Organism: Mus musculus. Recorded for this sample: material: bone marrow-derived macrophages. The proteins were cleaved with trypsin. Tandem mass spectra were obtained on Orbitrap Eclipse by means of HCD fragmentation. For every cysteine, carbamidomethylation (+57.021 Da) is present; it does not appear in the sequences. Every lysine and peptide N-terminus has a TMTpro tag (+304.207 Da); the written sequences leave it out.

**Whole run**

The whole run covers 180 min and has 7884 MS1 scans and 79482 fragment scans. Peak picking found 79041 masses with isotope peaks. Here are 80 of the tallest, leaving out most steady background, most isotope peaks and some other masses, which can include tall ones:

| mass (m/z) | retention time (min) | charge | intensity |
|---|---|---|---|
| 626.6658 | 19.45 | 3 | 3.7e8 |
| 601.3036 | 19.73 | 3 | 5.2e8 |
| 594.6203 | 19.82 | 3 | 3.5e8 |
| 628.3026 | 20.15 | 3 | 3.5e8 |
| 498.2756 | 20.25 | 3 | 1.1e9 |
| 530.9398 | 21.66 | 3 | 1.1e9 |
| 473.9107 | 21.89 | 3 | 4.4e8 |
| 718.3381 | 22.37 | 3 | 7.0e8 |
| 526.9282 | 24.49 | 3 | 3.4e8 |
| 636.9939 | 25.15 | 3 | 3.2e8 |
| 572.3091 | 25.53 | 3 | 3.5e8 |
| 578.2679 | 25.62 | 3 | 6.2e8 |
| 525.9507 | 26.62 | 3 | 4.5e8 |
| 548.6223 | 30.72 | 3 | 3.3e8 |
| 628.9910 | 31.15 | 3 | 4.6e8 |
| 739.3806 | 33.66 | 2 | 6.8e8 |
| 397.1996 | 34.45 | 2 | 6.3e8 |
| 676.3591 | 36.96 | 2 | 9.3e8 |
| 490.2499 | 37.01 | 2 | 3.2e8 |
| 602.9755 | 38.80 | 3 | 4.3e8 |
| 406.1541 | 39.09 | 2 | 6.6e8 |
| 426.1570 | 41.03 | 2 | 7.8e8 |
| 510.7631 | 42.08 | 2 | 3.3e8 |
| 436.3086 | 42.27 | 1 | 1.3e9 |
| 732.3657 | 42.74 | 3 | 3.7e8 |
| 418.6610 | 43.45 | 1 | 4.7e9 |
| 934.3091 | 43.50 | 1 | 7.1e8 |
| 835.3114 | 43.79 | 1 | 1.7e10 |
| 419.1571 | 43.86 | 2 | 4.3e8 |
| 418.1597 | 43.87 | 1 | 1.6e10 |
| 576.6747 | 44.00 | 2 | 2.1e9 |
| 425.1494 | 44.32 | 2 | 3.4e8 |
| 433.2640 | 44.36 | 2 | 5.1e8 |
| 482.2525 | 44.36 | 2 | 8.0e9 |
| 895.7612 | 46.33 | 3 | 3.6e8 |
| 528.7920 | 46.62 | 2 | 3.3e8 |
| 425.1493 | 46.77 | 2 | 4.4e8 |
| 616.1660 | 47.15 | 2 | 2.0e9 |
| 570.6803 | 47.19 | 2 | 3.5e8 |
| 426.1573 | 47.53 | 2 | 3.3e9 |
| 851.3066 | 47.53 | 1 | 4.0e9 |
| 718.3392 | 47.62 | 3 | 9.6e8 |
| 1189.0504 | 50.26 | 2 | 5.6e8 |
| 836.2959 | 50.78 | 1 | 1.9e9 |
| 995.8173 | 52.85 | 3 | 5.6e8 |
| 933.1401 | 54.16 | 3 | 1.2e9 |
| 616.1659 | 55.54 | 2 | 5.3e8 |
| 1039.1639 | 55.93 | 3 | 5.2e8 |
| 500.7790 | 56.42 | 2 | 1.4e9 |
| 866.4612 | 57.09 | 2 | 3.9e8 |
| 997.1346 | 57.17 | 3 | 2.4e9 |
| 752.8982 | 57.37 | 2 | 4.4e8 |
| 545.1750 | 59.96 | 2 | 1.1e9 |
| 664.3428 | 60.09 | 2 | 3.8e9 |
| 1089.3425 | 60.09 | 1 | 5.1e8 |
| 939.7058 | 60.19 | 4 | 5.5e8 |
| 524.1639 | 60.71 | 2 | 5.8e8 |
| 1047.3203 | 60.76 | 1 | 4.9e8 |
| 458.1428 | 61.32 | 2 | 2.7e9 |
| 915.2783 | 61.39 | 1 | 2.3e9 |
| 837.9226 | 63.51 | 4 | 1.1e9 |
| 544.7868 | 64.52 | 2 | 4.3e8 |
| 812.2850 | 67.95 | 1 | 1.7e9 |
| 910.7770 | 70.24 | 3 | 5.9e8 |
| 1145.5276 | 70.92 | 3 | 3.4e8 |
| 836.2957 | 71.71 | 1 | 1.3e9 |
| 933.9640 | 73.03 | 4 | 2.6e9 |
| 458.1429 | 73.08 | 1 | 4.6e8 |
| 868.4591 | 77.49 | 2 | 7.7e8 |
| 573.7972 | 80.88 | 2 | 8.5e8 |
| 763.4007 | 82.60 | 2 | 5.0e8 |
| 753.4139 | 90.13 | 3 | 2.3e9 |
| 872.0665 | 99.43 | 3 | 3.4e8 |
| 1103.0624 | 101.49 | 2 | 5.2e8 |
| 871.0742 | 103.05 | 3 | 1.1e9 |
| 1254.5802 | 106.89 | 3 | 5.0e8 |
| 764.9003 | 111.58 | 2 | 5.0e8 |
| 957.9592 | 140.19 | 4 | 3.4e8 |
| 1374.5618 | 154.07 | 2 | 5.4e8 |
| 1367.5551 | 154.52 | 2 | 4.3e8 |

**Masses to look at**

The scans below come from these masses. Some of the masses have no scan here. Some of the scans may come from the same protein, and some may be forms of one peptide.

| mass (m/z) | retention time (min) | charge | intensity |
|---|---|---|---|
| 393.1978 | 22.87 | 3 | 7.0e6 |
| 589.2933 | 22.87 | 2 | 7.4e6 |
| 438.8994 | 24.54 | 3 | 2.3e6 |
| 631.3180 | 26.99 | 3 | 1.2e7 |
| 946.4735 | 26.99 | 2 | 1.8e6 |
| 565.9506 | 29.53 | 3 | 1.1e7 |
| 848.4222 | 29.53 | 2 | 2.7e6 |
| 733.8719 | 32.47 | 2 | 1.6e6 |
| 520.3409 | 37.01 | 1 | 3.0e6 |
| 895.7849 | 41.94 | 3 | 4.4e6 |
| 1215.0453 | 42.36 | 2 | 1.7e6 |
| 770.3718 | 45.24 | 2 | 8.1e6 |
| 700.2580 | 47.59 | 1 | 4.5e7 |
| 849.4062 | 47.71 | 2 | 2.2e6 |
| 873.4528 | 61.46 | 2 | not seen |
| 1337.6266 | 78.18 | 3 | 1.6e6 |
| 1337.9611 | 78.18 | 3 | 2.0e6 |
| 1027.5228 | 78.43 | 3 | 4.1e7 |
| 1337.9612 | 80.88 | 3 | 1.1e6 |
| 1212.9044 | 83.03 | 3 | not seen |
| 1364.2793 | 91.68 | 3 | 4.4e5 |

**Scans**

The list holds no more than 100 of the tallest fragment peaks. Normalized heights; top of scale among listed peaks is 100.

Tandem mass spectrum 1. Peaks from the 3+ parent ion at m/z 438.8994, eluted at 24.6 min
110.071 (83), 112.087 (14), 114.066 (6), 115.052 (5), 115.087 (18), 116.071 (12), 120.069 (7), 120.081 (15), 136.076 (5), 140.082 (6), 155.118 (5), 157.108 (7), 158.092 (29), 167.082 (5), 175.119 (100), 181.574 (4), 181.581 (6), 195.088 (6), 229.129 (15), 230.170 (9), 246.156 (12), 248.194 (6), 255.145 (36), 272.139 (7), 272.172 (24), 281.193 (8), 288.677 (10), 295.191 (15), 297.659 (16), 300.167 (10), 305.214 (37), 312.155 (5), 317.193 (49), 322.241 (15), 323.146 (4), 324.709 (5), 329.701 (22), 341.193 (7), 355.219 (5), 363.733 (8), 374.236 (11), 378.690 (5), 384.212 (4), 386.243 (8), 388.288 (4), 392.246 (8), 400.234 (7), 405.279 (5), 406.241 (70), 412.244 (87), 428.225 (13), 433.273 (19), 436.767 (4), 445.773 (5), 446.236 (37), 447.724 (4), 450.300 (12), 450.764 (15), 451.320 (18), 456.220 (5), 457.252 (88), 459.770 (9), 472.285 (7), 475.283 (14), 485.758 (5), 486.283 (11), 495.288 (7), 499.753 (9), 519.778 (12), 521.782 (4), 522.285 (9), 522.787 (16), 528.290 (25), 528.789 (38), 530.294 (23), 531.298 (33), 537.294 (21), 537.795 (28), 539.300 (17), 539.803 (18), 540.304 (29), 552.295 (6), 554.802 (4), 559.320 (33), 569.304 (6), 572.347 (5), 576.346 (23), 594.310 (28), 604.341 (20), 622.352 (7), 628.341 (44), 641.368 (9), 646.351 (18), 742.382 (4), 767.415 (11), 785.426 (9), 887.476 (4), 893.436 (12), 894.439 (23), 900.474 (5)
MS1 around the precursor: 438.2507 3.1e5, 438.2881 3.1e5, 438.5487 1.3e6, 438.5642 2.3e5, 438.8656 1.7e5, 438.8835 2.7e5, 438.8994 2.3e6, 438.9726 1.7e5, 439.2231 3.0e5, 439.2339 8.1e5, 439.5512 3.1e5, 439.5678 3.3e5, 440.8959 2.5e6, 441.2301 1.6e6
Fragment ions:
y1+	175.119
y2+	246.156
y3+	317.193
y4+	446.236
y5+	559.320
b1+	433.273
b2++	295.191
b3++	378.690
b5++	499.753
y1-H2O+	157.108
y1-NH3+	158.092
y2-NH3+	229.129
y3-NH3+	300.167
y4-H2O+	428.225
y6-H3PO4+	628.341
b2-NH3+	572.347
b3-H3PO4++	329.701
b4-H3PO4++	386.243
b5-H3PO4++	450.764
b6-H3PO4++	486.283
a1+	405.279
prec-H3PO4+++	406.241
immonium R-NH3	112.087
tag ion	305.214
Top hit: QRS[+79.9663]LEAAR
Certainty: confident
Lower-ranked matches: none in contention
Source protein: Intersectin-1 (Itsn1, Q9Z0R4)

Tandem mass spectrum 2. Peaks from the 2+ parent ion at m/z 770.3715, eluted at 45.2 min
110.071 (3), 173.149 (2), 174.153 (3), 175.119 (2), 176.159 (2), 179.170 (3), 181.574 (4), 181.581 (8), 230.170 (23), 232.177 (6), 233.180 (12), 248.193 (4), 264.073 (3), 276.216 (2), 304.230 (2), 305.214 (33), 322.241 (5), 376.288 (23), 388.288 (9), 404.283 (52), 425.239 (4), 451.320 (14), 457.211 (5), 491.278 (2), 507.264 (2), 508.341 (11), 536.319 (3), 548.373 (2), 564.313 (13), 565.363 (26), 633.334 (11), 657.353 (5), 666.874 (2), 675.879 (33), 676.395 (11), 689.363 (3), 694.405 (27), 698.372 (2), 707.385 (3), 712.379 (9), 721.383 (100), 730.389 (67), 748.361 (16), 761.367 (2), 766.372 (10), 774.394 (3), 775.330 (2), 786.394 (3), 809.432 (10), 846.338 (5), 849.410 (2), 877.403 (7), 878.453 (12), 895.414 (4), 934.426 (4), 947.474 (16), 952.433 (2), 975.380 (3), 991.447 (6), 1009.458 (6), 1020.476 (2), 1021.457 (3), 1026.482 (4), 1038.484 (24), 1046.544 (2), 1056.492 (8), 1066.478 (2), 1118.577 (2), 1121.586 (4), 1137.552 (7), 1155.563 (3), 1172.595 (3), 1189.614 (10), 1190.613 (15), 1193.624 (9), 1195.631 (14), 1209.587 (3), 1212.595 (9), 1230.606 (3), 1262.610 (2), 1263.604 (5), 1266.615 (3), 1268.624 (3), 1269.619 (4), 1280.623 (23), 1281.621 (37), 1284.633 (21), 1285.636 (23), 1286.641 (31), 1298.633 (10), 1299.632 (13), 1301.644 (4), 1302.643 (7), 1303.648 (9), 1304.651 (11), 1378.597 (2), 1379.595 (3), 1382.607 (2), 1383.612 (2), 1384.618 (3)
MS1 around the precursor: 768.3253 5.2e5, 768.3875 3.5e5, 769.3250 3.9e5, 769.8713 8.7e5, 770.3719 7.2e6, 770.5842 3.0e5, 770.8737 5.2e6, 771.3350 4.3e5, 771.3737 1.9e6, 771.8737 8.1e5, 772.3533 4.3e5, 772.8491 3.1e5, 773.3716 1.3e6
Fragment ions:
y1+	451.320
y2+	508.341
y3+	565.363
y4+	694.405
y5+	809.432
b1+	404.283
b2+	564.313
b4+	846.338
b5+	975.380
y4-H2O+	676.395
y6-H3PO4+	878.453
y7-H3PO4+	1038.484
b3-H3PO4+	633.334
b4-H3PO4+	748.361
b5-H3PO4+	877.403
b6-H3PO4+	934.426
b7-H3PO4+	991.447
a1+	376.288
a2+	536.319
prec-H3PO4++	721.383
prec-H2O++	761.367
tag ion	305.214
Top hit: VCS[+79.9663]DEGGK
Certainty: confident
Lower-ranked matches: none in contention
Source protein: VPS9 domain-containing protein 1 (Vps9d1, Q8C190)

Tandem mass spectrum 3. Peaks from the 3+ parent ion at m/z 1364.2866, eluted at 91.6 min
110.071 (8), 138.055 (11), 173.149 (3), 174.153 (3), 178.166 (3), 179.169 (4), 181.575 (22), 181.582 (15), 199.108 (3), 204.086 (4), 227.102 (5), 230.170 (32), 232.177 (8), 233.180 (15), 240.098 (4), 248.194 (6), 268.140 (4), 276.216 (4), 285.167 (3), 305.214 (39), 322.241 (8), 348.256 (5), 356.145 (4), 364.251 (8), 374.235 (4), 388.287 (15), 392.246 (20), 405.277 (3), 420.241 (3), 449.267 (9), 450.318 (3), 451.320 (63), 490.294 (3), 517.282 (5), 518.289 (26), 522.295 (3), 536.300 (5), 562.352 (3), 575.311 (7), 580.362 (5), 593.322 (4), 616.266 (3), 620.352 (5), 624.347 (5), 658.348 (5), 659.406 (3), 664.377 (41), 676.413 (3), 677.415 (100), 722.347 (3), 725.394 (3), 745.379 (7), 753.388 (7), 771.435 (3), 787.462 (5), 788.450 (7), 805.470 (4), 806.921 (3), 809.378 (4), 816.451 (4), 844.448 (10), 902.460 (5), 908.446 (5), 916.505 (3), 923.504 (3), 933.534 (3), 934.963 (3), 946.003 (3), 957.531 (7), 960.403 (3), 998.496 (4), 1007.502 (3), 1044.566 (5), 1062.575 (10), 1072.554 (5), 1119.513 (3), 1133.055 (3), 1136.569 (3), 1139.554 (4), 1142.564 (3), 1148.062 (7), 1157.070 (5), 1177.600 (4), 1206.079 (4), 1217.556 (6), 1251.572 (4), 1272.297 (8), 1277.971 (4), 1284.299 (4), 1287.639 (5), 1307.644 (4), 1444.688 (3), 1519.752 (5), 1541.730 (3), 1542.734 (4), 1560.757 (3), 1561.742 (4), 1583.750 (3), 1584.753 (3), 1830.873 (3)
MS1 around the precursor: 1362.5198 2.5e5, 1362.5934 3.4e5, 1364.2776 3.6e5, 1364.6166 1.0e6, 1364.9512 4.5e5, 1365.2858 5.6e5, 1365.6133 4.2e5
Fragment ions:
y1+	451.320
y2+	580.362
y3+	677.415
y4+	805.470
y5+	933.534
y6+	1062.575
y7+	1177.600
b1+	392.246
b2+	449.267
b3+	536.300
b4+	593.322
b8+	1119.513
b20++	1217.556
y2-H2O+	562.352
y3-H2O+	659.406
y4-H2O+	787.462
y4-NH3+	788.450
y5-NH3+	916.505
y6-H2O+	1044.566
b3-H2O+	518.289
b4-H2O+	575.311
b5-H2O+	722.347
b6-H3PO4+	809.378
b7-H3PO4+	908.446
b14-H3PO4+	1583.750
a1+	364.251
int(PE-CO)	199.108
int(PE)	227.102
int(QR)	285.167
int(PEE)	356.145
tag ion	305.214
b14-H3PO4+ M+1	1584.753
Top hit: SGSGM[+15.9949]S[+79.9663]VISSSSVDQRLPEEPSS[+79.9663]EDEQQPEK
Certainty: unlikely
Lower-ranked matches: SGS[+79.9663]GM[+15.9949]SVISSSSVDQRLPEEPSS[+79.9663]EDEQQPEK (unlikely); SGSGM[+15.9949]S[+79.9663]VISSSSVDQRLPEEPS[+79.9663]SEDEQQPEK (unlikely); SGS[+79.9663]GM[+15.9949]SVISSSSVDQRLPEEPS[+79.9663]SEDEQQPEK (unlikely)
Source protein: Intersectin-1 (Itsn1, Q9Z0R4)

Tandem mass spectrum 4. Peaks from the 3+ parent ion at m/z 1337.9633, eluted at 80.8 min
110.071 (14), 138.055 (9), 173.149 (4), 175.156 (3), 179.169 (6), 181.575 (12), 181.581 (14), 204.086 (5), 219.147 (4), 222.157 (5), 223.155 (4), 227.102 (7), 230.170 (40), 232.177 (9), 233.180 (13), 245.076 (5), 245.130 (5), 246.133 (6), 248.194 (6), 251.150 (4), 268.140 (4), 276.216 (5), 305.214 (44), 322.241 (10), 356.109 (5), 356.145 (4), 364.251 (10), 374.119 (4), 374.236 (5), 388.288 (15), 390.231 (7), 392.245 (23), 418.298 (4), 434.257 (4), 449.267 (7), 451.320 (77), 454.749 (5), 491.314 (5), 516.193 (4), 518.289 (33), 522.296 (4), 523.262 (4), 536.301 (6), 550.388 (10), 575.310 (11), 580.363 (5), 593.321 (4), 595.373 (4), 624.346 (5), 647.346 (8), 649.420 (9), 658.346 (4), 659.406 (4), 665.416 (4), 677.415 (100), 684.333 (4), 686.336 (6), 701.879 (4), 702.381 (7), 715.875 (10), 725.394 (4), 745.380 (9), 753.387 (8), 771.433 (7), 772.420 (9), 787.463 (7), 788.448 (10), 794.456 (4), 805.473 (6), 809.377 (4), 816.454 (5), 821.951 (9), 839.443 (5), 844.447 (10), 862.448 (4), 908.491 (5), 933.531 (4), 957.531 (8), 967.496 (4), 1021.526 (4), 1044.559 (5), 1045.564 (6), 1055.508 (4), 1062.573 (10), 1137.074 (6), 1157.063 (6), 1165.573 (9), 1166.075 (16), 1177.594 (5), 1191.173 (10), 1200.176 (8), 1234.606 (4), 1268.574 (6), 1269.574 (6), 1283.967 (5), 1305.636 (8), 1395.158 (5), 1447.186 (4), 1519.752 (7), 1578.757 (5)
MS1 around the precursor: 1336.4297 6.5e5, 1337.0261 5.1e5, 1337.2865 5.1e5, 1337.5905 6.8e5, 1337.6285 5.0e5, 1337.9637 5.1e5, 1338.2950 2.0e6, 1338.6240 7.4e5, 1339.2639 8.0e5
Fragment ions:
y1+	451.320
y2+	580.363
y3+	677.415
y4+	805.473
y5+	933.531
y6+	1062.573
y7+	1177.594
y17++	1165.573
b1+	392.245
b2+	449.267
b3+	536.301
b4+	593.321
y3-H2O+	659.406
y4-H2O+	787.463
y4-NH3+	788.448
y6-H2O+	1044.559
y17-NH3++	1157.063
b3-H2O+	518.289
b4-H2O+	575.310
b6-H3PO4+	809.377
b8-H3PO4+	1021.526
b8-CH4SO+	1055.508
a1+	364.251
int(EDE-H2O)	356.109
int(PEE)	356.145
int(EDE)	374.119
int(PSSED)	516.193
tag ion	305.214
y6-H2O+ M+1	1045.564
y17++ M+1	1166.075
Top hit: SGSGM[+15.9949]S[+79.9663]VISSSSVDQRLPEEPSSEDEQQPEK at M+1
Certainty: likely
Lower-ranked matches: none in contention
Source protein: Intersectin-1 (Itsn1, Q9Z0R4), if the peptide is right

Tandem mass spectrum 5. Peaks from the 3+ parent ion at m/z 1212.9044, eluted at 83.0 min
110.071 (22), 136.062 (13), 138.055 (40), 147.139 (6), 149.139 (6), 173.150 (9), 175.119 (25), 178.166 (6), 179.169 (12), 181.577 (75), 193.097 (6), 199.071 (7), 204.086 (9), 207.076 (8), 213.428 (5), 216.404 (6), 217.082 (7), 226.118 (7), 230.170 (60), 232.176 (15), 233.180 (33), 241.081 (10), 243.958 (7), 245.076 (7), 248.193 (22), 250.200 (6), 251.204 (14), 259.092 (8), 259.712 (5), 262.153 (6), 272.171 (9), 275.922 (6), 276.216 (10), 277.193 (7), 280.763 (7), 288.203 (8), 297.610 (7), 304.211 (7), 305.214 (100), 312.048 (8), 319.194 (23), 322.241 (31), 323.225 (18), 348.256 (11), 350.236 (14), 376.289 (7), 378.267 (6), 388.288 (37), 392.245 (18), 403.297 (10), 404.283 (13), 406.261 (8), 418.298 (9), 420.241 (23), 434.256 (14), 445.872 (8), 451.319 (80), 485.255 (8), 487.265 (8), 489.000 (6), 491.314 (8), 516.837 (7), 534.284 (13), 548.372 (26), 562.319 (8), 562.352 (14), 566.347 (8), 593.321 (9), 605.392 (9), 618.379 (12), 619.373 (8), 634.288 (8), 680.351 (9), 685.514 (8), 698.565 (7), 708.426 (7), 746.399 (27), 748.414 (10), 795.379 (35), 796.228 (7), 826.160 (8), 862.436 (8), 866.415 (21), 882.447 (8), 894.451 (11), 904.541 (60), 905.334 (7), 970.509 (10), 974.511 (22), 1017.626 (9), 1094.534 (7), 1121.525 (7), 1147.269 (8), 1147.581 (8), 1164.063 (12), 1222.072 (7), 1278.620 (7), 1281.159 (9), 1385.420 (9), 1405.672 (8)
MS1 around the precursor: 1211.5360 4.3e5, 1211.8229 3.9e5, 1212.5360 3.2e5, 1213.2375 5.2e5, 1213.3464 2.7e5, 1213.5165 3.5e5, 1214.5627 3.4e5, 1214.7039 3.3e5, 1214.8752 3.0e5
Fragment ions:
y1+	451.319
y3+	708.426
y5+	904.541
y6+	1017.626
b1+	392.245
b3+	593.321
b4+	680.351
b5+	795.379
b6+	866.415
y2-NH3+	562.352
tag ion	305.214
Top hit: SNSSDAPGEES[+79.9663]S[+79.9663]SETEKEIPVEQK
Certainty: unlikely
Lower-ranked matches: SNSSDAPGEES[+79.9663]SS[+79.9663]ETEKEIPVEQK (unlikely); SNSSDAPGEESS[+79.9663]S[+79.9663]ETEKEIPVEQK (unlikely); SNSSDAPGEES[+79.9663]SSET[+79.9663]EKEIPVEQK (unlikely)
Source protein: Nucleolar RNA helicase 2 (Ddx21, Q9JIK5), if the peptide is right

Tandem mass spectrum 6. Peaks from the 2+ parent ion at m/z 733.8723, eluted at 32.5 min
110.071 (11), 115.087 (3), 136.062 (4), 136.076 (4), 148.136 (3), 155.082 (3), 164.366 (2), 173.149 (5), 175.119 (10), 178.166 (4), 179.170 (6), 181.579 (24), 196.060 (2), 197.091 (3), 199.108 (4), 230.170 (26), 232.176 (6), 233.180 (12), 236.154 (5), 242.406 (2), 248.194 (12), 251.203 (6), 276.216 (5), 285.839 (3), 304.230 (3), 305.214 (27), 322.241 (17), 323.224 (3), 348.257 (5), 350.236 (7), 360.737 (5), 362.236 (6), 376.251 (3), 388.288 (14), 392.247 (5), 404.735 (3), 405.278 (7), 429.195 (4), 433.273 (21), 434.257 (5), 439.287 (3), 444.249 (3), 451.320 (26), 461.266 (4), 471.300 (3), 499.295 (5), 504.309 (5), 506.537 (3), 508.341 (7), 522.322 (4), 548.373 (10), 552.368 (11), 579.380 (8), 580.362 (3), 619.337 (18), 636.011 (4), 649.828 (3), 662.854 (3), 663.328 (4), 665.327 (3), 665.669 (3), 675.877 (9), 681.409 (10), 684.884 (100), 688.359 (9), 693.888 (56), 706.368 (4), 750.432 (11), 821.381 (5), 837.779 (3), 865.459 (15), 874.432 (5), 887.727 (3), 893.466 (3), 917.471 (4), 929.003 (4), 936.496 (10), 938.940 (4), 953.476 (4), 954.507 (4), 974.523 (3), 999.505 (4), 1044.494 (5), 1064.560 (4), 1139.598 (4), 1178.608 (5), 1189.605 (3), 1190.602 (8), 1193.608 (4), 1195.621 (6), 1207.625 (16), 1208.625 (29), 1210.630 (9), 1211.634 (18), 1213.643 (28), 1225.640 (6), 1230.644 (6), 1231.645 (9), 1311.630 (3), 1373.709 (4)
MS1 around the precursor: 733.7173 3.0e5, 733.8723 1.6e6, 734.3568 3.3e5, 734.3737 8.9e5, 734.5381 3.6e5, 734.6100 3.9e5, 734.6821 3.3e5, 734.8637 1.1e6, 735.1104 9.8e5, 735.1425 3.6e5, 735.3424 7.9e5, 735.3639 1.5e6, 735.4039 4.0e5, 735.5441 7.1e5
Fragment ions:
y1+	451.320
y2+	552.368
y3+	681.409
b1+	433.273
b2+	504.309
b3+	619.337
y4-H3PO4+	750.432
y5-H3PO4+	865.459
y6-H3PO4+	936.496
b4-H3PO4+	688.359
a1+	405.278
prec-H3PO4++	684.884
tag ion	305.214
Top hit: QADS[+79.9663]ETK
Certainty: confident
Lower-ranked matches: none in contention
Source protein: Nucleolar RNA helicase 2 (Ddx21, Q9JIK5)

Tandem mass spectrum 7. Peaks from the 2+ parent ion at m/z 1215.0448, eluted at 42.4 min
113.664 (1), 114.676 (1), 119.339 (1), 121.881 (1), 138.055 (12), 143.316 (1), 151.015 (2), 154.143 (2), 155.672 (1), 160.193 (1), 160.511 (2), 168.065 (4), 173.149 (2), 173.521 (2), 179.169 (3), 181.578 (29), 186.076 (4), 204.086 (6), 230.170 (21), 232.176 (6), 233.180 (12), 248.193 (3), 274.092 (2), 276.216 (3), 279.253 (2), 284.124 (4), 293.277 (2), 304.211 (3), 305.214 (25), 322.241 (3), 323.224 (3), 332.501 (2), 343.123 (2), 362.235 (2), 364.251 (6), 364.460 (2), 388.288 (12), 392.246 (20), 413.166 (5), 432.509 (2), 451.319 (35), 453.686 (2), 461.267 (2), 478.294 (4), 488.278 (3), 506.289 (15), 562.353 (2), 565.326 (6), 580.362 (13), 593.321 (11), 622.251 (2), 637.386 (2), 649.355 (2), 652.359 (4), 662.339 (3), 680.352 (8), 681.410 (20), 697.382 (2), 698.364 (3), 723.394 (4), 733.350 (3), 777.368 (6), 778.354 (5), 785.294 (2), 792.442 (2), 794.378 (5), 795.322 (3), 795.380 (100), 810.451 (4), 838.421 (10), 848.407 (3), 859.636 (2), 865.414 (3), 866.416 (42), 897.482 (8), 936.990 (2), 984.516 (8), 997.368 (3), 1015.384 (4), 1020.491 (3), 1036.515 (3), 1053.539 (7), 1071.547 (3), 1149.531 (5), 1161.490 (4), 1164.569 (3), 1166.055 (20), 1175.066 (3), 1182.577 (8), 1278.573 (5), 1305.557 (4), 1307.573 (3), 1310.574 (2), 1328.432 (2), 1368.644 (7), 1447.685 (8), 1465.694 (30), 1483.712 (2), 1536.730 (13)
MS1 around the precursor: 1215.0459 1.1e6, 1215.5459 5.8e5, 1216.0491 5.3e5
Fragment ions:
y1+	451.319
y2+	580.362
y3+	681.410
y4+	810.451
y5+	897.482
y6+	984.516
b1+	392.246
b2+	506.289
b3+	593.321
b4+	680.352
b5+	795.380
b6+	866.416
b8+	1020.491
b9+	1149.531
b10+	1278.573
y2-H2O+	562.353
y4-H2O+	792.442
y7-H3PO4+	1053.539
y8-H3PO4+	1182.577
y10-H3PO4+	1368.644
y11-H3PO4+	1465.694
y11-H3PO4++	733.350
y12-H3PO4+	1536.730
b2-H2O+	488.278
b4-H2O+	662.339
b5-H2O+	777.368
b5-NH3+	778.354
b6-H2O+	848.407
a1+	364.251
a2+	478.294
a3+	565.326
a4+	652.359
a6+	838.421
prec-H3PO4++	1166.055
int(DAP)	284.124
int(PGEE)	413.166
tag ion	305.214
Top hit: SNSSDAPGEES[+79.9663]SSETEK
Certainty: probable
Lower-ranked matches: none in contention
Source protein: Nucleolar RNA helicase 2 (Ddx21, Q9JIK5)

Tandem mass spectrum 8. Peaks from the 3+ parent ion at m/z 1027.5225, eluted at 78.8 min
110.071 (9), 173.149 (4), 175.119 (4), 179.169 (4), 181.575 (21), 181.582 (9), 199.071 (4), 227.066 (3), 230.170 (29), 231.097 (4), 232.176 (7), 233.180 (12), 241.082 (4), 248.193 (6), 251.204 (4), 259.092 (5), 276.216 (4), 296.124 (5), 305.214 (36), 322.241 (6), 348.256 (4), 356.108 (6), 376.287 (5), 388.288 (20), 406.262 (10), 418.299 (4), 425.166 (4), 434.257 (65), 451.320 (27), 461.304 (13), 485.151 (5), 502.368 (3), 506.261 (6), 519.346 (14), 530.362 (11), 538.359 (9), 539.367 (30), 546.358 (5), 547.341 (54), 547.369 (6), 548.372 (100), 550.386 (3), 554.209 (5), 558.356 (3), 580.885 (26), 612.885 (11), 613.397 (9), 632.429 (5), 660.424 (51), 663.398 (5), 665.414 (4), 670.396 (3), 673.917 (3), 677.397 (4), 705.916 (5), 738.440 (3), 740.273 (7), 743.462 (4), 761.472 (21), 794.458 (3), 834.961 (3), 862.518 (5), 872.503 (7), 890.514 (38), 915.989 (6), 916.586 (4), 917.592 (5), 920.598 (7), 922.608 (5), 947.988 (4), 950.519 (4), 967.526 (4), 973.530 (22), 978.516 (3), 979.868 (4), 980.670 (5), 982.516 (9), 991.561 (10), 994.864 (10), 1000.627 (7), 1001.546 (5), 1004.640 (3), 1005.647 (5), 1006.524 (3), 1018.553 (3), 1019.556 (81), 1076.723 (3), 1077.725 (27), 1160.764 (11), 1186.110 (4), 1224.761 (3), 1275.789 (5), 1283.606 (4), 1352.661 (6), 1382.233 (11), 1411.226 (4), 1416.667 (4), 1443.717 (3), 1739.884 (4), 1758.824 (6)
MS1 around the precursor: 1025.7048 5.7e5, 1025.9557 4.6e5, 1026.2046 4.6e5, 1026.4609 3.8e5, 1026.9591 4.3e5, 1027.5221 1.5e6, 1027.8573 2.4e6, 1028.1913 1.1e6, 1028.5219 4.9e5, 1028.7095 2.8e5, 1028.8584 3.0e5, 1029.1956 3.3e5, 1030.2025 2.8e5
Fragment ions:
y1+	451.320
y2+	548.372
y3+	980.670
y4+	1077.725
y4++	539.367
y5+	1224.761
y5++	612.885
y6++	670.396
y7++	705.916
y9++	834.961
b1+	434.257
b2+	547.341
b3+	660.424
b4+	761.472
b5+	890.514
b6+	1019.556
b8+	1283.606
y2-H2O+	530.362
y5-CH4SO+	1160.764
y5-CH4SO++	580.885
y6-CH4SO+	1275.789
y7-CH4SO++	673.917
y12-H3PO4++	982.516
b4-H2O+	743.462
b5-H2O+	872.503
b6-H2O+	1001.546
b10-H3PO4+	1443.717
b13-H3PO4+	1758.824
a1+	406.262
a2+	519.346
a3+	632.429
a5+	862.518
a6+	991.561
prec-H3PO4+++	994.864
int(TE)	231.097
int(EE-H2O)	241.082
int(EE)	259.092
int(M[+15.9949]PK)	677.397
tag ion	305.214
Top hit: EIITEEPS[+79.9663]EEEADM[+15.9949]PKPK
Certainty: confident
Lower-ranked matches: none in contention
Source protein: Nucleolar RNA helicase 2 (Ddx21, Q9JIK5)

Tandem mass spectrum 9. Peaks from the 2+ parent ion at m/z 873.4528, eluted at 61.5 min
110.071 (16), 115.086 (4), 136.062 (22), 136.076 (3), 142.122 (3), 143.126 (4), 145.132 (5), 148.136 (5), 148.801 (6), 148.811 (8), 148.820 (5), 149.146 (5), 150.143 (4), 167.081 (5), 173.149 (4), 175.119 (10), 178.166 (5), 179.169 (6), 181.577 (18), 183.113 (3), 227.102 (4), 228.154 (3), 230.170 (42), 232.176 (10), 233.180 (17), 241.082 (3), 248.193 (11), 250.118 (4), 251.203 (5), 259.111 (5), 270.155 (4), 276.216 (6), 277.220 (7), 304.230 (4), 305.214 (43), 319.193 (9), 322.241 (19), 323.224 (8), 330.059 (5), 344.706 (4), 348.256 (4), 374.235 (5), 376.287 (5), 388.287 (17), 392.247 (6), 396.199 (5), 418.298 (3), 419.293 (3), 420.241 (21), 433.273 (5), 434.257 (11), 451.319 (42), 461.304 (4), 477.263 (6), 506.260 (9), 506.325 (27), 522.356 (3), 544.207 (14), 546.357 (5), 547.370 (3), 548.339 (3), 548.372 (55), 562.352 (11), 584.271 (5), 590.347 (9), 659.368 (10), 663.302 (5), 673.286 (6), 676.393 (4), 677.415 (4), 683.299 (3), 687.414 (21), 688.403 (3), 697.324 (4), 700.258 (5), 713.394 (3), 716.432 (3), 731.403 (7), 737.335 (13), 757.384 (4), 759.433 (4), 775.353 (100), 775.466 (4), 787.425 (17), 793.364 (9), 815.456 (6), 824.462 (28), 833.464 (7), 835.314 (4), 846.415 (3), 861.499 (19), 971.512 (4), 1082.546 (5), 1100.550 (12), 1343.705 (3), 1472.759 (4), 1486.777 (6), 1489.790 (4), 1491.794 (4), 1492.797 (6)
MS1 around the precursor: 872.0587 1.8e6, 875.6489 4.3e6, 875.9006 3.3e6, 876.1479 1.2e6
Fragment ions:
y1+	451.319
y2+	548.372
y3+	677.415
y5+	861.499
b1+	420.241
b2+	477.263
b3+	590.347
b4-H3PO4+	659.368
b5-H3PO4+	787.425
b7-H3PO4+	971.512
b8-H3PO4+	1100.550
a1+	392.247
a3+	562.352
prec-H3PO4++	824.462
tag ion	305.214
Top hit: DGLS[+79.9663]QPSEPK
Certainty: confident
Lower-ranked matches: none in contention
Source protein: Nucleolar RNA helicase 2 (Ddx21, Q9JIK5)

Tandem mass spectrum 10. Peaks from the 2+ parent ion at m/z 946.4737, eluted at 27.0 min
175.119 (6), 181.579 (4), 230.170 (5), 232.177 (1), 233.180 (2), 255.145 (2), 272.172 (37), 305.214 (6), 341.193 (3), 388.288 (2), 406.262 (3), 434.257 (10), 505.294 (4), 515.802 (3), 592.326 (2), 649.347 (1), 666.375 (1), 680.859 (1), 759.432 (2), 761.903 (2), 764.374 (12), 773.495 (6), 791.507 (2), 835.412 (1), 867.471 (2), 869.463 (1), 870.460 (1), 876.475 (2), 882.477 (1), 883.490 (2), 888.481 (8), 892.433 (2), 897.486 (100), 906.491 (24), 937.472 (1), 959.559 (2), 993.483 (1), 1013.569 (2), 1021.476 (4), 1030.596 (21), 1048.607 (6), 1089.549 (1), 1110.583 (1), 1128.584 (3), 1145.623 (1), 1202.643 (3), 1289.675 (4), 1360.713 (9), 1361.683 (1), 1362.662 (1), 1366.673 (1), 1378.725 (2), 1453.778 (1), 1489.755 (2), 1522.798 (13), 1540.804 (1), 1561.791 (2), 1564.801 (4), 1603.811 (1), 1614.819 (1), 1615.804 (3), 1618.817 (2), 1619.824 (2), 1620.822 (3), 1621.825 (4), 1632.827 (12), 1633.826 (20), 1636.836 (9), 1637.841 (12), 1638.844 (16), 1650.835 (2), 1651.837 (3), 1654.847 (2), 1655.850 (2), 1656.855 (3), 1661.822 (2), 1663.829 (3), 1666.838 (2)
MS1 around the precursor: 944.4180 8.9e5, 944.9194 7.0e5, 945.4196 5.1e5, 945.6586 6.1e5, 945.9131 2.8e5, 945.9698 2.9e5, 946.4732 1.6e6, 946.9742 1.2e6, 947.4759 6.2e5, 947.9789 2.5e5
Fragment ions:
y1+	175.119
y2+	272.172
b1+	434.257
b2+	505.294
b3+	592.326
b4+	649.347
b5+	764.374
b6+	835.412
b7+	892.433
b8+	1021.476
b9+	1453.778
y2-NH3+	255.145
y3-H3PO4+	341.193
y4-H3PO4+	773.495
y6-H3PO4+	959.559
y7-H3PO4+	1030.596
y7-H3PO4++	515.802
y8-H3PO4+	1145.623
y9-H3PO4+	1202.643
y10-H3PO4+	1289.675
y11-H3PO4+	1360.713
y11-H3PO4++	680.859
b10-H3PO4+	1522.798
b10-H3PO4++	761.903
a1+	406.262
a8+	993.483
prec-H3PO4++	897.486
prec-H2O++	937.472
tag ion	305.214
Top hit: EASGDAGEKS[+79.9663]PR
Certainty: confident
Lower-ranked matches: none in contention
Source protein: Nucleolar RNA helicase 2 (Ddx21, Q9JIK5)

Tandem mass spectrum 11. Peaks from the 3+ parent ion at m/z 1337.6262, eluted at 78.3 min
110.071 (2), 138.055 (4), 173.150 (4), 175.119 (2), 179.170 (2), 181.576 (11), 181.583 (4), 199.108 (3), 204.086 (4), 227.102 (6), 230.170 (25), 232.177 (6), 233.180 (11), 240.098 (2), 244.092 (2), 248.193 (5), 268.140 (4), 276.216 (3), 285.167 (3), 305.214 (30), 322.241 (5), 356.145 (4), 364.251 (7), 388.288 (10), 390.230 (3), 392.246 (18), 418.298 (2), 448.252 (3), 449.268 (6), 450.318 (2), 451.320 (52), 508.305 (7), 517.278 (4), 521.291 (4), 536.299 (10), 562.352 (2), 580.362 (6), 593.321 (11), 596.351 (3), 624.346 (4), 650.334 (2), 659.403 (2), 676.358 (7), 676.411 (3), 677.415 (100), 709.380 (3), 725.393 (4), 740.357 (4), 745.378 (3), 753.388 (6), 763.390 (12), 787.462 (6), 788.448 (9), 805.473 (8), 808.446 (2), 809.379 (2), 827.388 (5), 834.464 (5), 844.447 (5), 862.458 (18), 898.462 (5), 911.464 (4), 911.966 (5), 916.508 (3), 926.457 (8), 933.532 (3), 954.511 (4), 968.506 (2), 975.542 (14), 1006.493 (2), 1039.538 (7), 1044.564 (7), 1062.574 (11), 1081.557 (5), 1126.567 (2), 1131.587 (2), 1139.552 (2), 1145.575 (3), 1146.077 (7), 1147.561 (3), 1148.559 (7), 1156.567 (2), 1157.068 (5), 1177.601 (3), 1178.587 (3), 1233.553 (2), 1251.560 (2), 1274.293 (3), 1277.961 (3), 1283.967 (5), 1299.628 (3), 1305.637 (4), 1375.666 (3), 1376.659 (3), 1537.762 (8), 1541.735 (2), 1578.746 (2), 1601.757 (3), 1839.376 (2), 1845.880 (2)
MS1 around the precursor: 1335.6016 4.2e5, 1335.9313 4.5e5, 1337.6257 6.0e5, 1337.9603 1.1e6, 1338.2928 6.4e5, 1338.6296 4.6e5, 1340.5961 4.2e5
Fragment ions:
y1+	451.320
y2+	580.362
y3+	677.415
y4+	805.473
y5+	933.532
y6+	1062.574
y7+	1177.601
b1+	392.246
b2+	449.268
b3+	536.299
b4+	593.321
b5+	740.357
b6+	827.388
b7+	926.457
b8+	1039.538
b9+	1126.567
b14+	1601.757
y2-H2O+	562.352
y3-H2O+	659.403
y4-H2O+	787.462
y4-NH3+	788.448
y5-NH3+	916.508
y6-H2O+	1044.564
y9-H3PO4+	1375.666
y17-H3PO4++	1156.567
b5-CH4SO+	676.358
b6-CH4SO+	763.390
b6-H2O+	809.379
b7-CH4SO+	862.458
b8-CH4SO+	975.542
b14-CH4SO+	1537.762
a1+	364.251
a3+	508.305
a7+	898.462
int(PE-CO)	199.108
int(PE)	227.102
int(DQ)	244.092
int(QR)	285.167
int(PEE)	356.145
tag ion	305.214
y17-H3PO4++ M+1	1157.068
y9-H3PO4+ M+1	1376.659
Top hit: SGSGM[+15.9949]SVISSSSVDQRLPEEPSS[+79.9663]EDEQQPEK
Certainty: likely
Lower-ranked matches: SGSGM[+15.9949]SVISSSSVDQRLPEEPS[+79.9663]SEDEQQPEK (unlikely)
Source protein: Intersectin-1 (Itsn1, Q9Z0R4)

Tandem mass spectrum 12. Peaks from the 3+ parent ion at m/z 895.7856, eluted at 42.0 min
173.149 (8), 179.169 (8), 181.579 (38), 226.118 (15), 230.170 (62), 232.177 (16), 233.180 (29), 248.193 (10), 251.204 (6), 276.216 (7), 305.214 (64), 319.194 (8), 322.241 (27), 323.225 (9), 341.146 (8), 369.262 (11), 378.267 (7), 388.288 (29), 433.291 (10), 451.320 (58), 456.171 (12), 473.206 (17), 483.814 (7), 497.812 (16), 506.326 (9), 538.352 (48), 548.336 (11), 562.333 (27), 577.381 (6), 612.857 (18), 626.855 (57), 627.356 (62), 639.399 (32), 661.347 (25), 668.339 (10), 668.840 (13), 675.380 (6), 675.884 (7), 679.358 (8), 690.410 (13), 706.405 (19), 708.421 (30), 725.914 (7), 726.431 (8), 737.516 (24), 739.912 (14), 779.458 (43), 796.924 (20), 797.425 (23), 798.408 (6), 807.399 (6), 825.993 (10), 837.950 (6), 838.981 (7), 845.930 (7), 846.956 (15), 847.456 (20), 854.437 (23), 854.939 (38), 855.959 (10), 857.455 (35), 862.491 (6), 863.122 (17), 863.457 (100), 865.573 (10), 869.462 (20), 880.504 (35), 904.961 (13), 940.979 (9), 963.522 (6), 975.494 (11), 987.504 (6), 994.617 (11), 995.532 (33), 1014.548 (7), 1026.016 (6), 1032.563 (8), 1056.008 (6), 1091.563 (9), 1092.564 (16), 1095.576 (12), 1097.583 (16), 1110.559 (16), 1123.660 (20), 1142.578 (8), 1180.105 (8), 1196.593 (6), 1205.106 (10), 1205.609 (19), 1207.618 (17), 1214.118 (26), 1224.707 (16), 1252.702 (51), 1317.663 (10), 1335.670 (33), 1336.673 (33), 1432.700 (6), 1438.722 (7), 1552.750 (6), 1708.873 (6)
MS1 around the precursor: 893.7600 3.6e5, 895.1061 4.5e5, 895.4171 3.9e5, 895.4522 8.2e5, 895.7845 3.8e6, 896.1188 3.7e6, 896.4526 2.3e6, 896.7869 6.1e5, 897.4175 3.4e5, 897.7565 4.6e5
Fragment ions:
y1+	451.320
y2+	538.352
y3+	639.399
b1+	737.516
b1++	369.262
b2+	865.573
b2++	433.291
b3+	994.617
b3++	497.812
b4+	1123.660
b4++	562.333
b5+	1252.702
b5++	626.855
b6++	675.380
b8++	796.924
b9++	854.437
b10++	904.961
y4-H3PO4+	708.421
y5-H3PO4+	779.458
y6-H3PO4+	880.504
y7-H3PO4+	995.532
y8-H3PO4+	1110.559
y10-H3PO4+	1335.670
y10-H3PO4++	668.339
b9-NH3++	845.930
a5+	1224.707
prec-H3PO4+++	863.122
int(PQD)	341.146
int(PQDD)	456.171
tag ion	305.214
b5++ M+1	627.356
y10-H3PO4++ M+1	668.840
b6++ M+1	675.884
b8++ M+1	797.425
b9++ M+1	854.939
y10-H3PO4+ M+1	1336.673
Top hit: KQEEEPQDDTAS[+79.9663]TSK
Certainty: probable
Lower-ranked matches: none in contention
Source protein: Nucleolar RNA helicase 2 (Ddx21, Q9JIK5)

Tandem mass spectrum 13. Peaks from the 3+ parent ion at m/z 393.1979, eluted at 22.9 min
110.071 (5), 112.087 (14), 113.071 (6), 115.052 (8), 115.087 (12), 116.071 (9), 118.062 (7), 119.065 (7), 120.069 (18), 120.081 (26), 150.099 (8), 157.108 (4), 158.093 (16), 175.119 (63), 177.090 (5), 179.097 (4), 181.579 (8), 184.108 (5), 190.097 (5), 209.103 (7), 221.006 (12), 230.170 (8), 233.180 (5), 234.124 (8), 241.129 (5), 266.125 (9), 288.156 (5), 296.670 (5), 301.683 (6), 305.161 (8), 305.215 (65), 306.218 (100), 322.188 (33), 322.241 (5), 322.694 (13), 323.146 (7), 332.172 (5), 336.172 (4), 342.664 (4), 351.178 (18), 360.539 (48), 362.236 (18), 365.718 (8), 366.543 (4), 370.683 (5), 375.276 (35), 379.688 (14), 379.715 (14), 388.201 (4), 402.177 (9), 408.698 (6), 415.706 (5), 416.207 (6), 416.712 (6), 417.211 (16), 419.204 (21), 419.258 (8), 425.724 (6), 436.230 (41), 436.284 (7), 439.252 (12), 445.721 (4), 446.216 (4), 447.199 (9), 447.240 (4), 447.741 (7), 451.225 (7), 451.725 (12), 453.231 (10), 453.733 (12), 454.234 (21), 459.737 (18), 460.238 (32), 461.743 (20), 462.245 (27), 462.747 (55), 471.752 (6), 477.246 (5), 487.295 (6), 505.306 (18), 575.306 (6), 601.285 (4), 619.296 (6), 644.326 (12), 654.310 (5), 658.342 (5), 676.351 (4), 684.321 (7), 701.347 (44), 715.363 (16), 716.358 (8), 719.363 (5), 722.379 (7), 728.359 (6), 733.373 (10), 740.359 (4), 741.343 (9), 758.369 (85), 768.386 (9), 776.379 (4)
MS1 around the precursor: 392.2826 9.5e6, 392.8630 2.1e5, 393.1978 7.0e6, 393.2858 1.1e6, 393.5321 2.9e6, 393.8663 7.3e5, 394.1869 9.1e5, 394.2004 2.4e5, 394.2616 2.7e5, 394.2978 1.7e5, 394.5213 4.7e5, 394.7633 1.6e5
Fragment ions:
y1+	175.119
y2+	322.188
y3+	436.230
y4++	296.670
b1+	362.236
b2+	419.258
y1-H2O+	157.108
y1-NH3+	158.093
y2-NH3+	305.161
y3-NH3+	419.204
y4-NH3+	575.306
y4-NH3++	288.156
b4-H3PO4++	322.694
b5-H3PO4++	379.715
prec-H3PO4+++	360.539
immonium R-NH3	112.087
immonium F	120.081
tag ion	305.215
Top hit: GGS[+79.9663]RNFR
Certainty: confident
Lower-ranked matches: none in contention
Source protein: Nucleolar RNA helicase 2 (Ddx21, Q9JIK5)

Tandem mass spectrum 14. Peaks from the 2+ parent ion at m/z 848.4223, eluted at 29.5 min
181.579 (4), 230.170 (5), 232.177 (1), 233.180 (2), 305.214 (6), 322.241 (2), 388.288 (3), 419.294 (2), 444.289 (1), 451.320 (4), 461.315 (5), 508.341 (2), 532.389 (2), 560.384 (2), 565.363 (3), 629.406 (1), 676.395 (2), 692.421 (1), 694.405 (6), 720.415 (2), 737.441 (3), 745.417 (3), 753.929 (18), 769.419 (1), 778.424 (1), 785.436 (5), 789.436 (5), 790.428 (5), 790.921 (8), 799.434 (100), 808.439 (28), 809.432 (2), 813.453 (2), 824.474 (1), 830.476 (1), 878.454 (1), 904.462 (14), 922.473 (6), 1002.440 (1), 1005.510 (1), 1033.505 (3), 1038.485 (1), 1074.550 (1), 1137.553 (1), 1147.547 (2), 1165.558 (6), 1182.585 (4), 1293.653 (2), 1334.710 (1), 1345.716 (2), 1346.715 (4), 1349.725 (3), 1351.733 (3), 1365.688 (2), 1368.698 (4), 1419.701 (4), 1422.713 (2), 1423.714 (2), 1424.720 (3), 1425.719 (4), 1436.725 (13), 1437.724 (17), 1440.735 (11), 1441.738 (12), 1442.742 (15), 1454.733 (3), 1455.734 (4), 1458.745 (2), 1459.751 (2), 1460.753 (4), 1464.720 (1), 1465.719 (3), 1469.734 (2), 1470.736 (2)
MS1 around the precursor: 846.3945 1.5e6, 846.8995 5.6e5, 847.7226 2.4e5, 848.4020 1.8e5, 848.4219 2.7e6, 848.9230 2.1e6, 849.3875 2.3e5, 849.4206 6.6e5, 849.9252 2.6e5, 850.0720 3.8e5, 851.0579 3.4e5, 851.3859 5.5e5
Relative to scan 2, this peptide measures about 156.10 Da heavier. Recurring here: scan 2's y1+, y2+, y3+, y4+ and y5+. Shifted by that mass: that scan's b1+ to 560.384 (b2+ here), b2+ to 720.415 (b3+ here), b4+ to 1002.440 (b5+ here).
Fragment ions:
y1+	451.320
y2+	508.341
y3+	565.363
y4+	694.405
y5+	809.432
b1+	461.315
b2+	560.384
b3+	720.415
b5+	1002.440
y4-H2O+	676.395
y6-H3PO4+	878.454
y7-H3PO4+	1038.485
y8-H3PO4+	1137.553
b4-H3PO4+	789.436
b5-H3PO4+	904.462
b6-H3PO4+	1033.505
b8-H3PO4+	1147.547
a2+	532.389
a3+	692.421
prec-H3PO4++	799.434
tag ion	305.214
Top hit: RVCS[+79.9663]DEGGK
Certainty: confident
Lower-ranked matches: none in contention
Source protein: VPS9 domain-containing protein 1 (Vps9d1, Q8C190)

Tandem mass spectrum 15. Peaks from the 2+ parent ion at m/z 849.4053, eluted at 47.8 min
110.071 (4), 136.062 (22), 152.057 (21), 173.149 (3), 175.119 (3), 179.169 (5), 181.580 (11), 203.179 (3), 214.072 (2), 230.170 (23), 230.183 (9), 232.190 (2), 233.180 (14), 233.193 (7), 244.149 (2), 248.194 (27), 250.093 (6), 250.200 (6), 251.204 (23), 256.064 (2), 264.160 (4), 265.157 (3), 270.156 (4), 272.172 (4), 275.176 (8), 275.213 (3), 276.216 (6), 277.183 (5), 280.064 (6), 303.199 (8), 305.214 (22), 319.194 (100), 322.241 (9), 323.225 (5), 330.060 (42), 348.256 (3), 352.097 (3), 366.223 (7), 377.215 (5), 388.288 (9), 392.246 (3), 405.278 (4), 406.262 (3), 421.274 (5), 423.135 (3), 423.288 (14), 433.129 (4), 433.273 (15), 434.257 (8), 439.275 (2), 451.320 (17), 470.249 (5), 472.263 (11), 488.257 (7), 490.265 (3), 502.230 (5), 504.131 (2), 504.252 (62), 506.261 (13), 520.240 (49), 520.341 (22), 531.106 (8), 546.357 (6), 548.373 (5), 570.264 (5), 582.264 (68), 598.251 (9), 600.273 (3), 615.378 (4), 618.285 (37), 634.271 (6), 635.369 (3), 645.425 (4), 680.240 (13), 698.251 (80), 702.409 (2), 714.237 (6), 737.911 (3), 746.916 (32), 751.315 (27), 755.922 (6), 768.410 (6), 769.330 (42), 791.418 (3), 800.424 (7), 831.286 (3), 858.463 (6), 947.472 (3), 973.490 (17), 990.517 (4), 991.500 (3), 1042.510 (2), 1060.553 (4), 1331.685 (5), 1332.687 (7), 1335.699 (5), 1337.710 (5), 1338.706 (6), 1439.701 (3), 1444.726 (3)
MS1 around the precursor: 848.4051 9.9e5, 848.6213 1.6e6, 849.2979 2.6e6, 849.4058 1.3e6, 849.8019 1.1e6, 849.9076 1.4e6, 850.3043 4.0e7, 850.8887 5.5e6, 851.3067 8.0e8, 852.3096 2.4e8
Fragment ions: nothing assigned
Top hit: no peptide assigned

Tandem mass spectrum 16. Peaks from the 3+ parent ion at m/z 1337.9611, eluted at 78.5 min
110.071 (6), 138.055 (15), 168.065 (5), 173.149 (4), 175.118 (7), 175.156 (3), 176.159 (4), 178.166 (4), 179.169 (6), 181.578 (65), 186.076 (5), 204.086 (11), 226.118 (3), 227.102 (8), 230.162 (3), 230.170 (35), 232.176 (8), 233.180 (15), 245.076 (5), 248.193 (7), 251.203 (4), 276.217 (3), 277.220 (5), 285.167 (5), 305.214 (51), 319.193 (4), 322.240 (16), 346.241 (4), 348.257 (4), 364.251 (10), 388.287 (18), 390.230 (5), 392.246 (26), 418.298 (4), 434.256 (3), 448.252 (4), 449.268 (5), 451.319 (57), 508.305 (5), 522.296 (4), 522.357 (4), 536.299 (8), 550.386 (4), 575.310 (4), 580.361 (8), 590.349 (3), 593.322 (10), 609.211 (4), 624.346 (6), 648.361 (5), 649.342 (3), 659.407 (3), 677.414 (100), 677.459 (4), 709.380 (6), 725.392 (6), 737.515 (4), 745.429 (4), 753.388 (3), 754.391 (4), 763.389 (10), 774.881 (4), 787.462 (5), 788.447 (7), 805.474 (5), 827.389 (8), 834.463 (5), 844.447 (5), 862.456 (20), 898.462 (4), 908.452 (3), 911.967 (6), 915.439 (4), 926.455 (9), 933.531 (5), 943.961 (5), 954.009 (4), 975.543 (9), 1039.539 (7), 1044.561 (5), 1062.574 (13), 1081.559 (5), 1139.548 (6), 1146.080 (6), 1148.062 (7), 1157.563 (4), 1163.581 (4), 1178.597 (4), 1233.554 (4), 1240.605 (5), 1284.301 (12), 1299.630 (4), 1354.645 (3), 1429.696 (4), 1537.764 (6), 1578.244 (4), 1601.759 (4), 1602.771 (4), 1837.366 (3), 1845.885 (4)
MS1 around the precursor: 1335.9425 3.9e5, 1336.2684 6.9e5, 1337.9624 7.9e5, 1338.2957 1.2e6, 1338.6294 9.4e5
Fragment ions:
y1+	451.319
y2+	580.361
y3+	677.414
y4+	805.474
y5+	933.531
y6+	1062.574
b1+	392.246
b2+	449.268
b3+	536.299
b4+	593.322
b6+	827.389
b7+	926.455
b8+	1039.539
b14+	1601.759
y3-H2O+	659.407
y4-H2O+	787.462
y4-NH3+	788.447
y6-H2O+	1044.561
b4-H2O+	575.310
b6-CH4SO+	763.389
b7-CH4SO+	862.456
b7-H2O+	908.452
b8-CH4SO+	975.543
b14-CH4SO+	1537.764
a1+	364.251
a3+	508.305
a7+	898.462
tag ion	305.214
b14+ M+1	1602.771
Top hit: SGSGM[+15.9949]SVISSSSVDQRLPEEPSS[+79.9663]EDEQQPEK at M+1
Certainty: unlikely
Lower-ranked matches: SGSGM[+15.9949]SVISSSSVDQRLPEEPS[+79.9663]SEDEQQPEK at M+1 (unlikely); SGSGM[+15.9949]SVIS[+79.9663]SSSVDQRLPEEPSSEDEQQPEK at M+1 (unlikely); SGSGM[+15.9949]SVISS[+79.9663]SSVDQRLPEEPSSEDEQQPEK at M+1 (unlikely)
Source protein: Intersectin-1 (Itsn1, Q9Z0R4), if the peptide is right

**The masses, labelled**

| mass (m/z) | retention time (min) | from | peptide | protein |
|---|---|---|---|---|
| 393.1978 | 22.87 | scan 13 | GGS[+79.9663]RNFR | Ddx21 |
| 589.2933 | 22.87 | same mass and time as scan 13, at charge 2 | GGS[+79.9663]RNFR | Ddx21 |
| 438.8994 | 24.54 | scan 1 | QRS[+79.9663]LEAAR | Itsn1 |
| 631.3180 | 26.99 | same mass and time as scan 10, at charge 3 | EASGDAGEKS[+79.9663]PR | Ddx21 |
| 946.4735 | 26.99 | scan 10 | EASGDAGEKS[+79.9663]PR | Ddx21 |
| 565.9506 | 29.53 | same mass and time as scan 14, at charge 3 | RVCS[+79.9663]DEGGK | Vps9d1 |
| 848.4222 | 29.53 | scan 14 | RVCS[+79.9663]DEGGK | Vps9d1 |
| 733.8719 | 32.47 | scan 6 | QADS[+79.9663]ETK | Ddx21 |
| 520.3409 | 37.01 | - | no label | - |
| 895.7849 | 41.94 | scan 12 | KQEEEPQDDTAS[+79.9663]TSK | Ddx21 |
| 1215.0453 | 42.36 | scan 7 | SNSSDAPGEES[+79.9663]SSETEK | Ddx21 |
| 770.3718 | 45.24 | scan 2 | VCS[+79.9663]DEGGK | Vps9d1 |
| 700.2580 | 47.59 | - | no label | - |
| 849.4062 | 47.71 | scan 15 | no label | - |
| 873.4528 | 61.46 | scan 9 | DGLS[+79.9663]QPSEPK | Ddx21 |
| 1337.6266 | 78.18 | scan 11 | SGSGM[+15.9949]SVISSSSVDQRLPEEPSS[+79.9663]EDEQQPEK (site uncertain) | Itsn1 |
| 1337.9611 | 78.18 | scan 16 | SGSGM[+15.9949]SVISSSSVDQRLPEEPSS[+79.9663]EDEQQPEK at M+1 (only a guess) | Itsn1, if the peptide is right |
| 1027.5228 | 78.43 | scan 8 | EIITEEPS[+79.9663]EEEADM[+15.9949]PKPK | Ddx21 |
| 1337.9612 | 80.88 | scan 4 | SGSGM[+15.9949]S[+79.9663]VISSSSVDQRLPEEPSSEDEQQPEK at M+1 (uncertain) | Itsn1, if the peptide is right |
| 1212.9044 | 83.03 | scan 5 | SNSSDAPGEES[+79.9663]S[+79.9663]SETEKEIPVEQK (only a guess) | Ddx21, if the peptide is right |
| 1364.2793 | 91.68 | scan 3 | SGSGM[+15.9949]S[+79.9663]VISSSSVDQRLPEEPSS[+79.9663]EDEQQPEK (site uncertain) | Itsn1 |

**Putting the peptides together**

- Scans 1, 3 and 11: 2 peptides of Intersectin-1 (Itsn1, Q9Z0R4). These scans cover residues 313-343 and 621-628 of its 1714 residues. Scans 4 and 16 may belong here too.
- Scans 2 and 14: 2 peptides of VPS9 domain-containing protein 1 (Vps9d1, Q8C190). These scans cover residues 113-121 of its 649 residues.
- Scans 6, 7, 8, 9, 10, 12 and 13: 7 peptides of Nucleolar RNA helicase 2 (Ddx21, Q9JIK5). These scans cover residues 78-92, 104-128, 209-220, 223-249 and 812-818 of its 851 residues. Scan 5 may belong here too.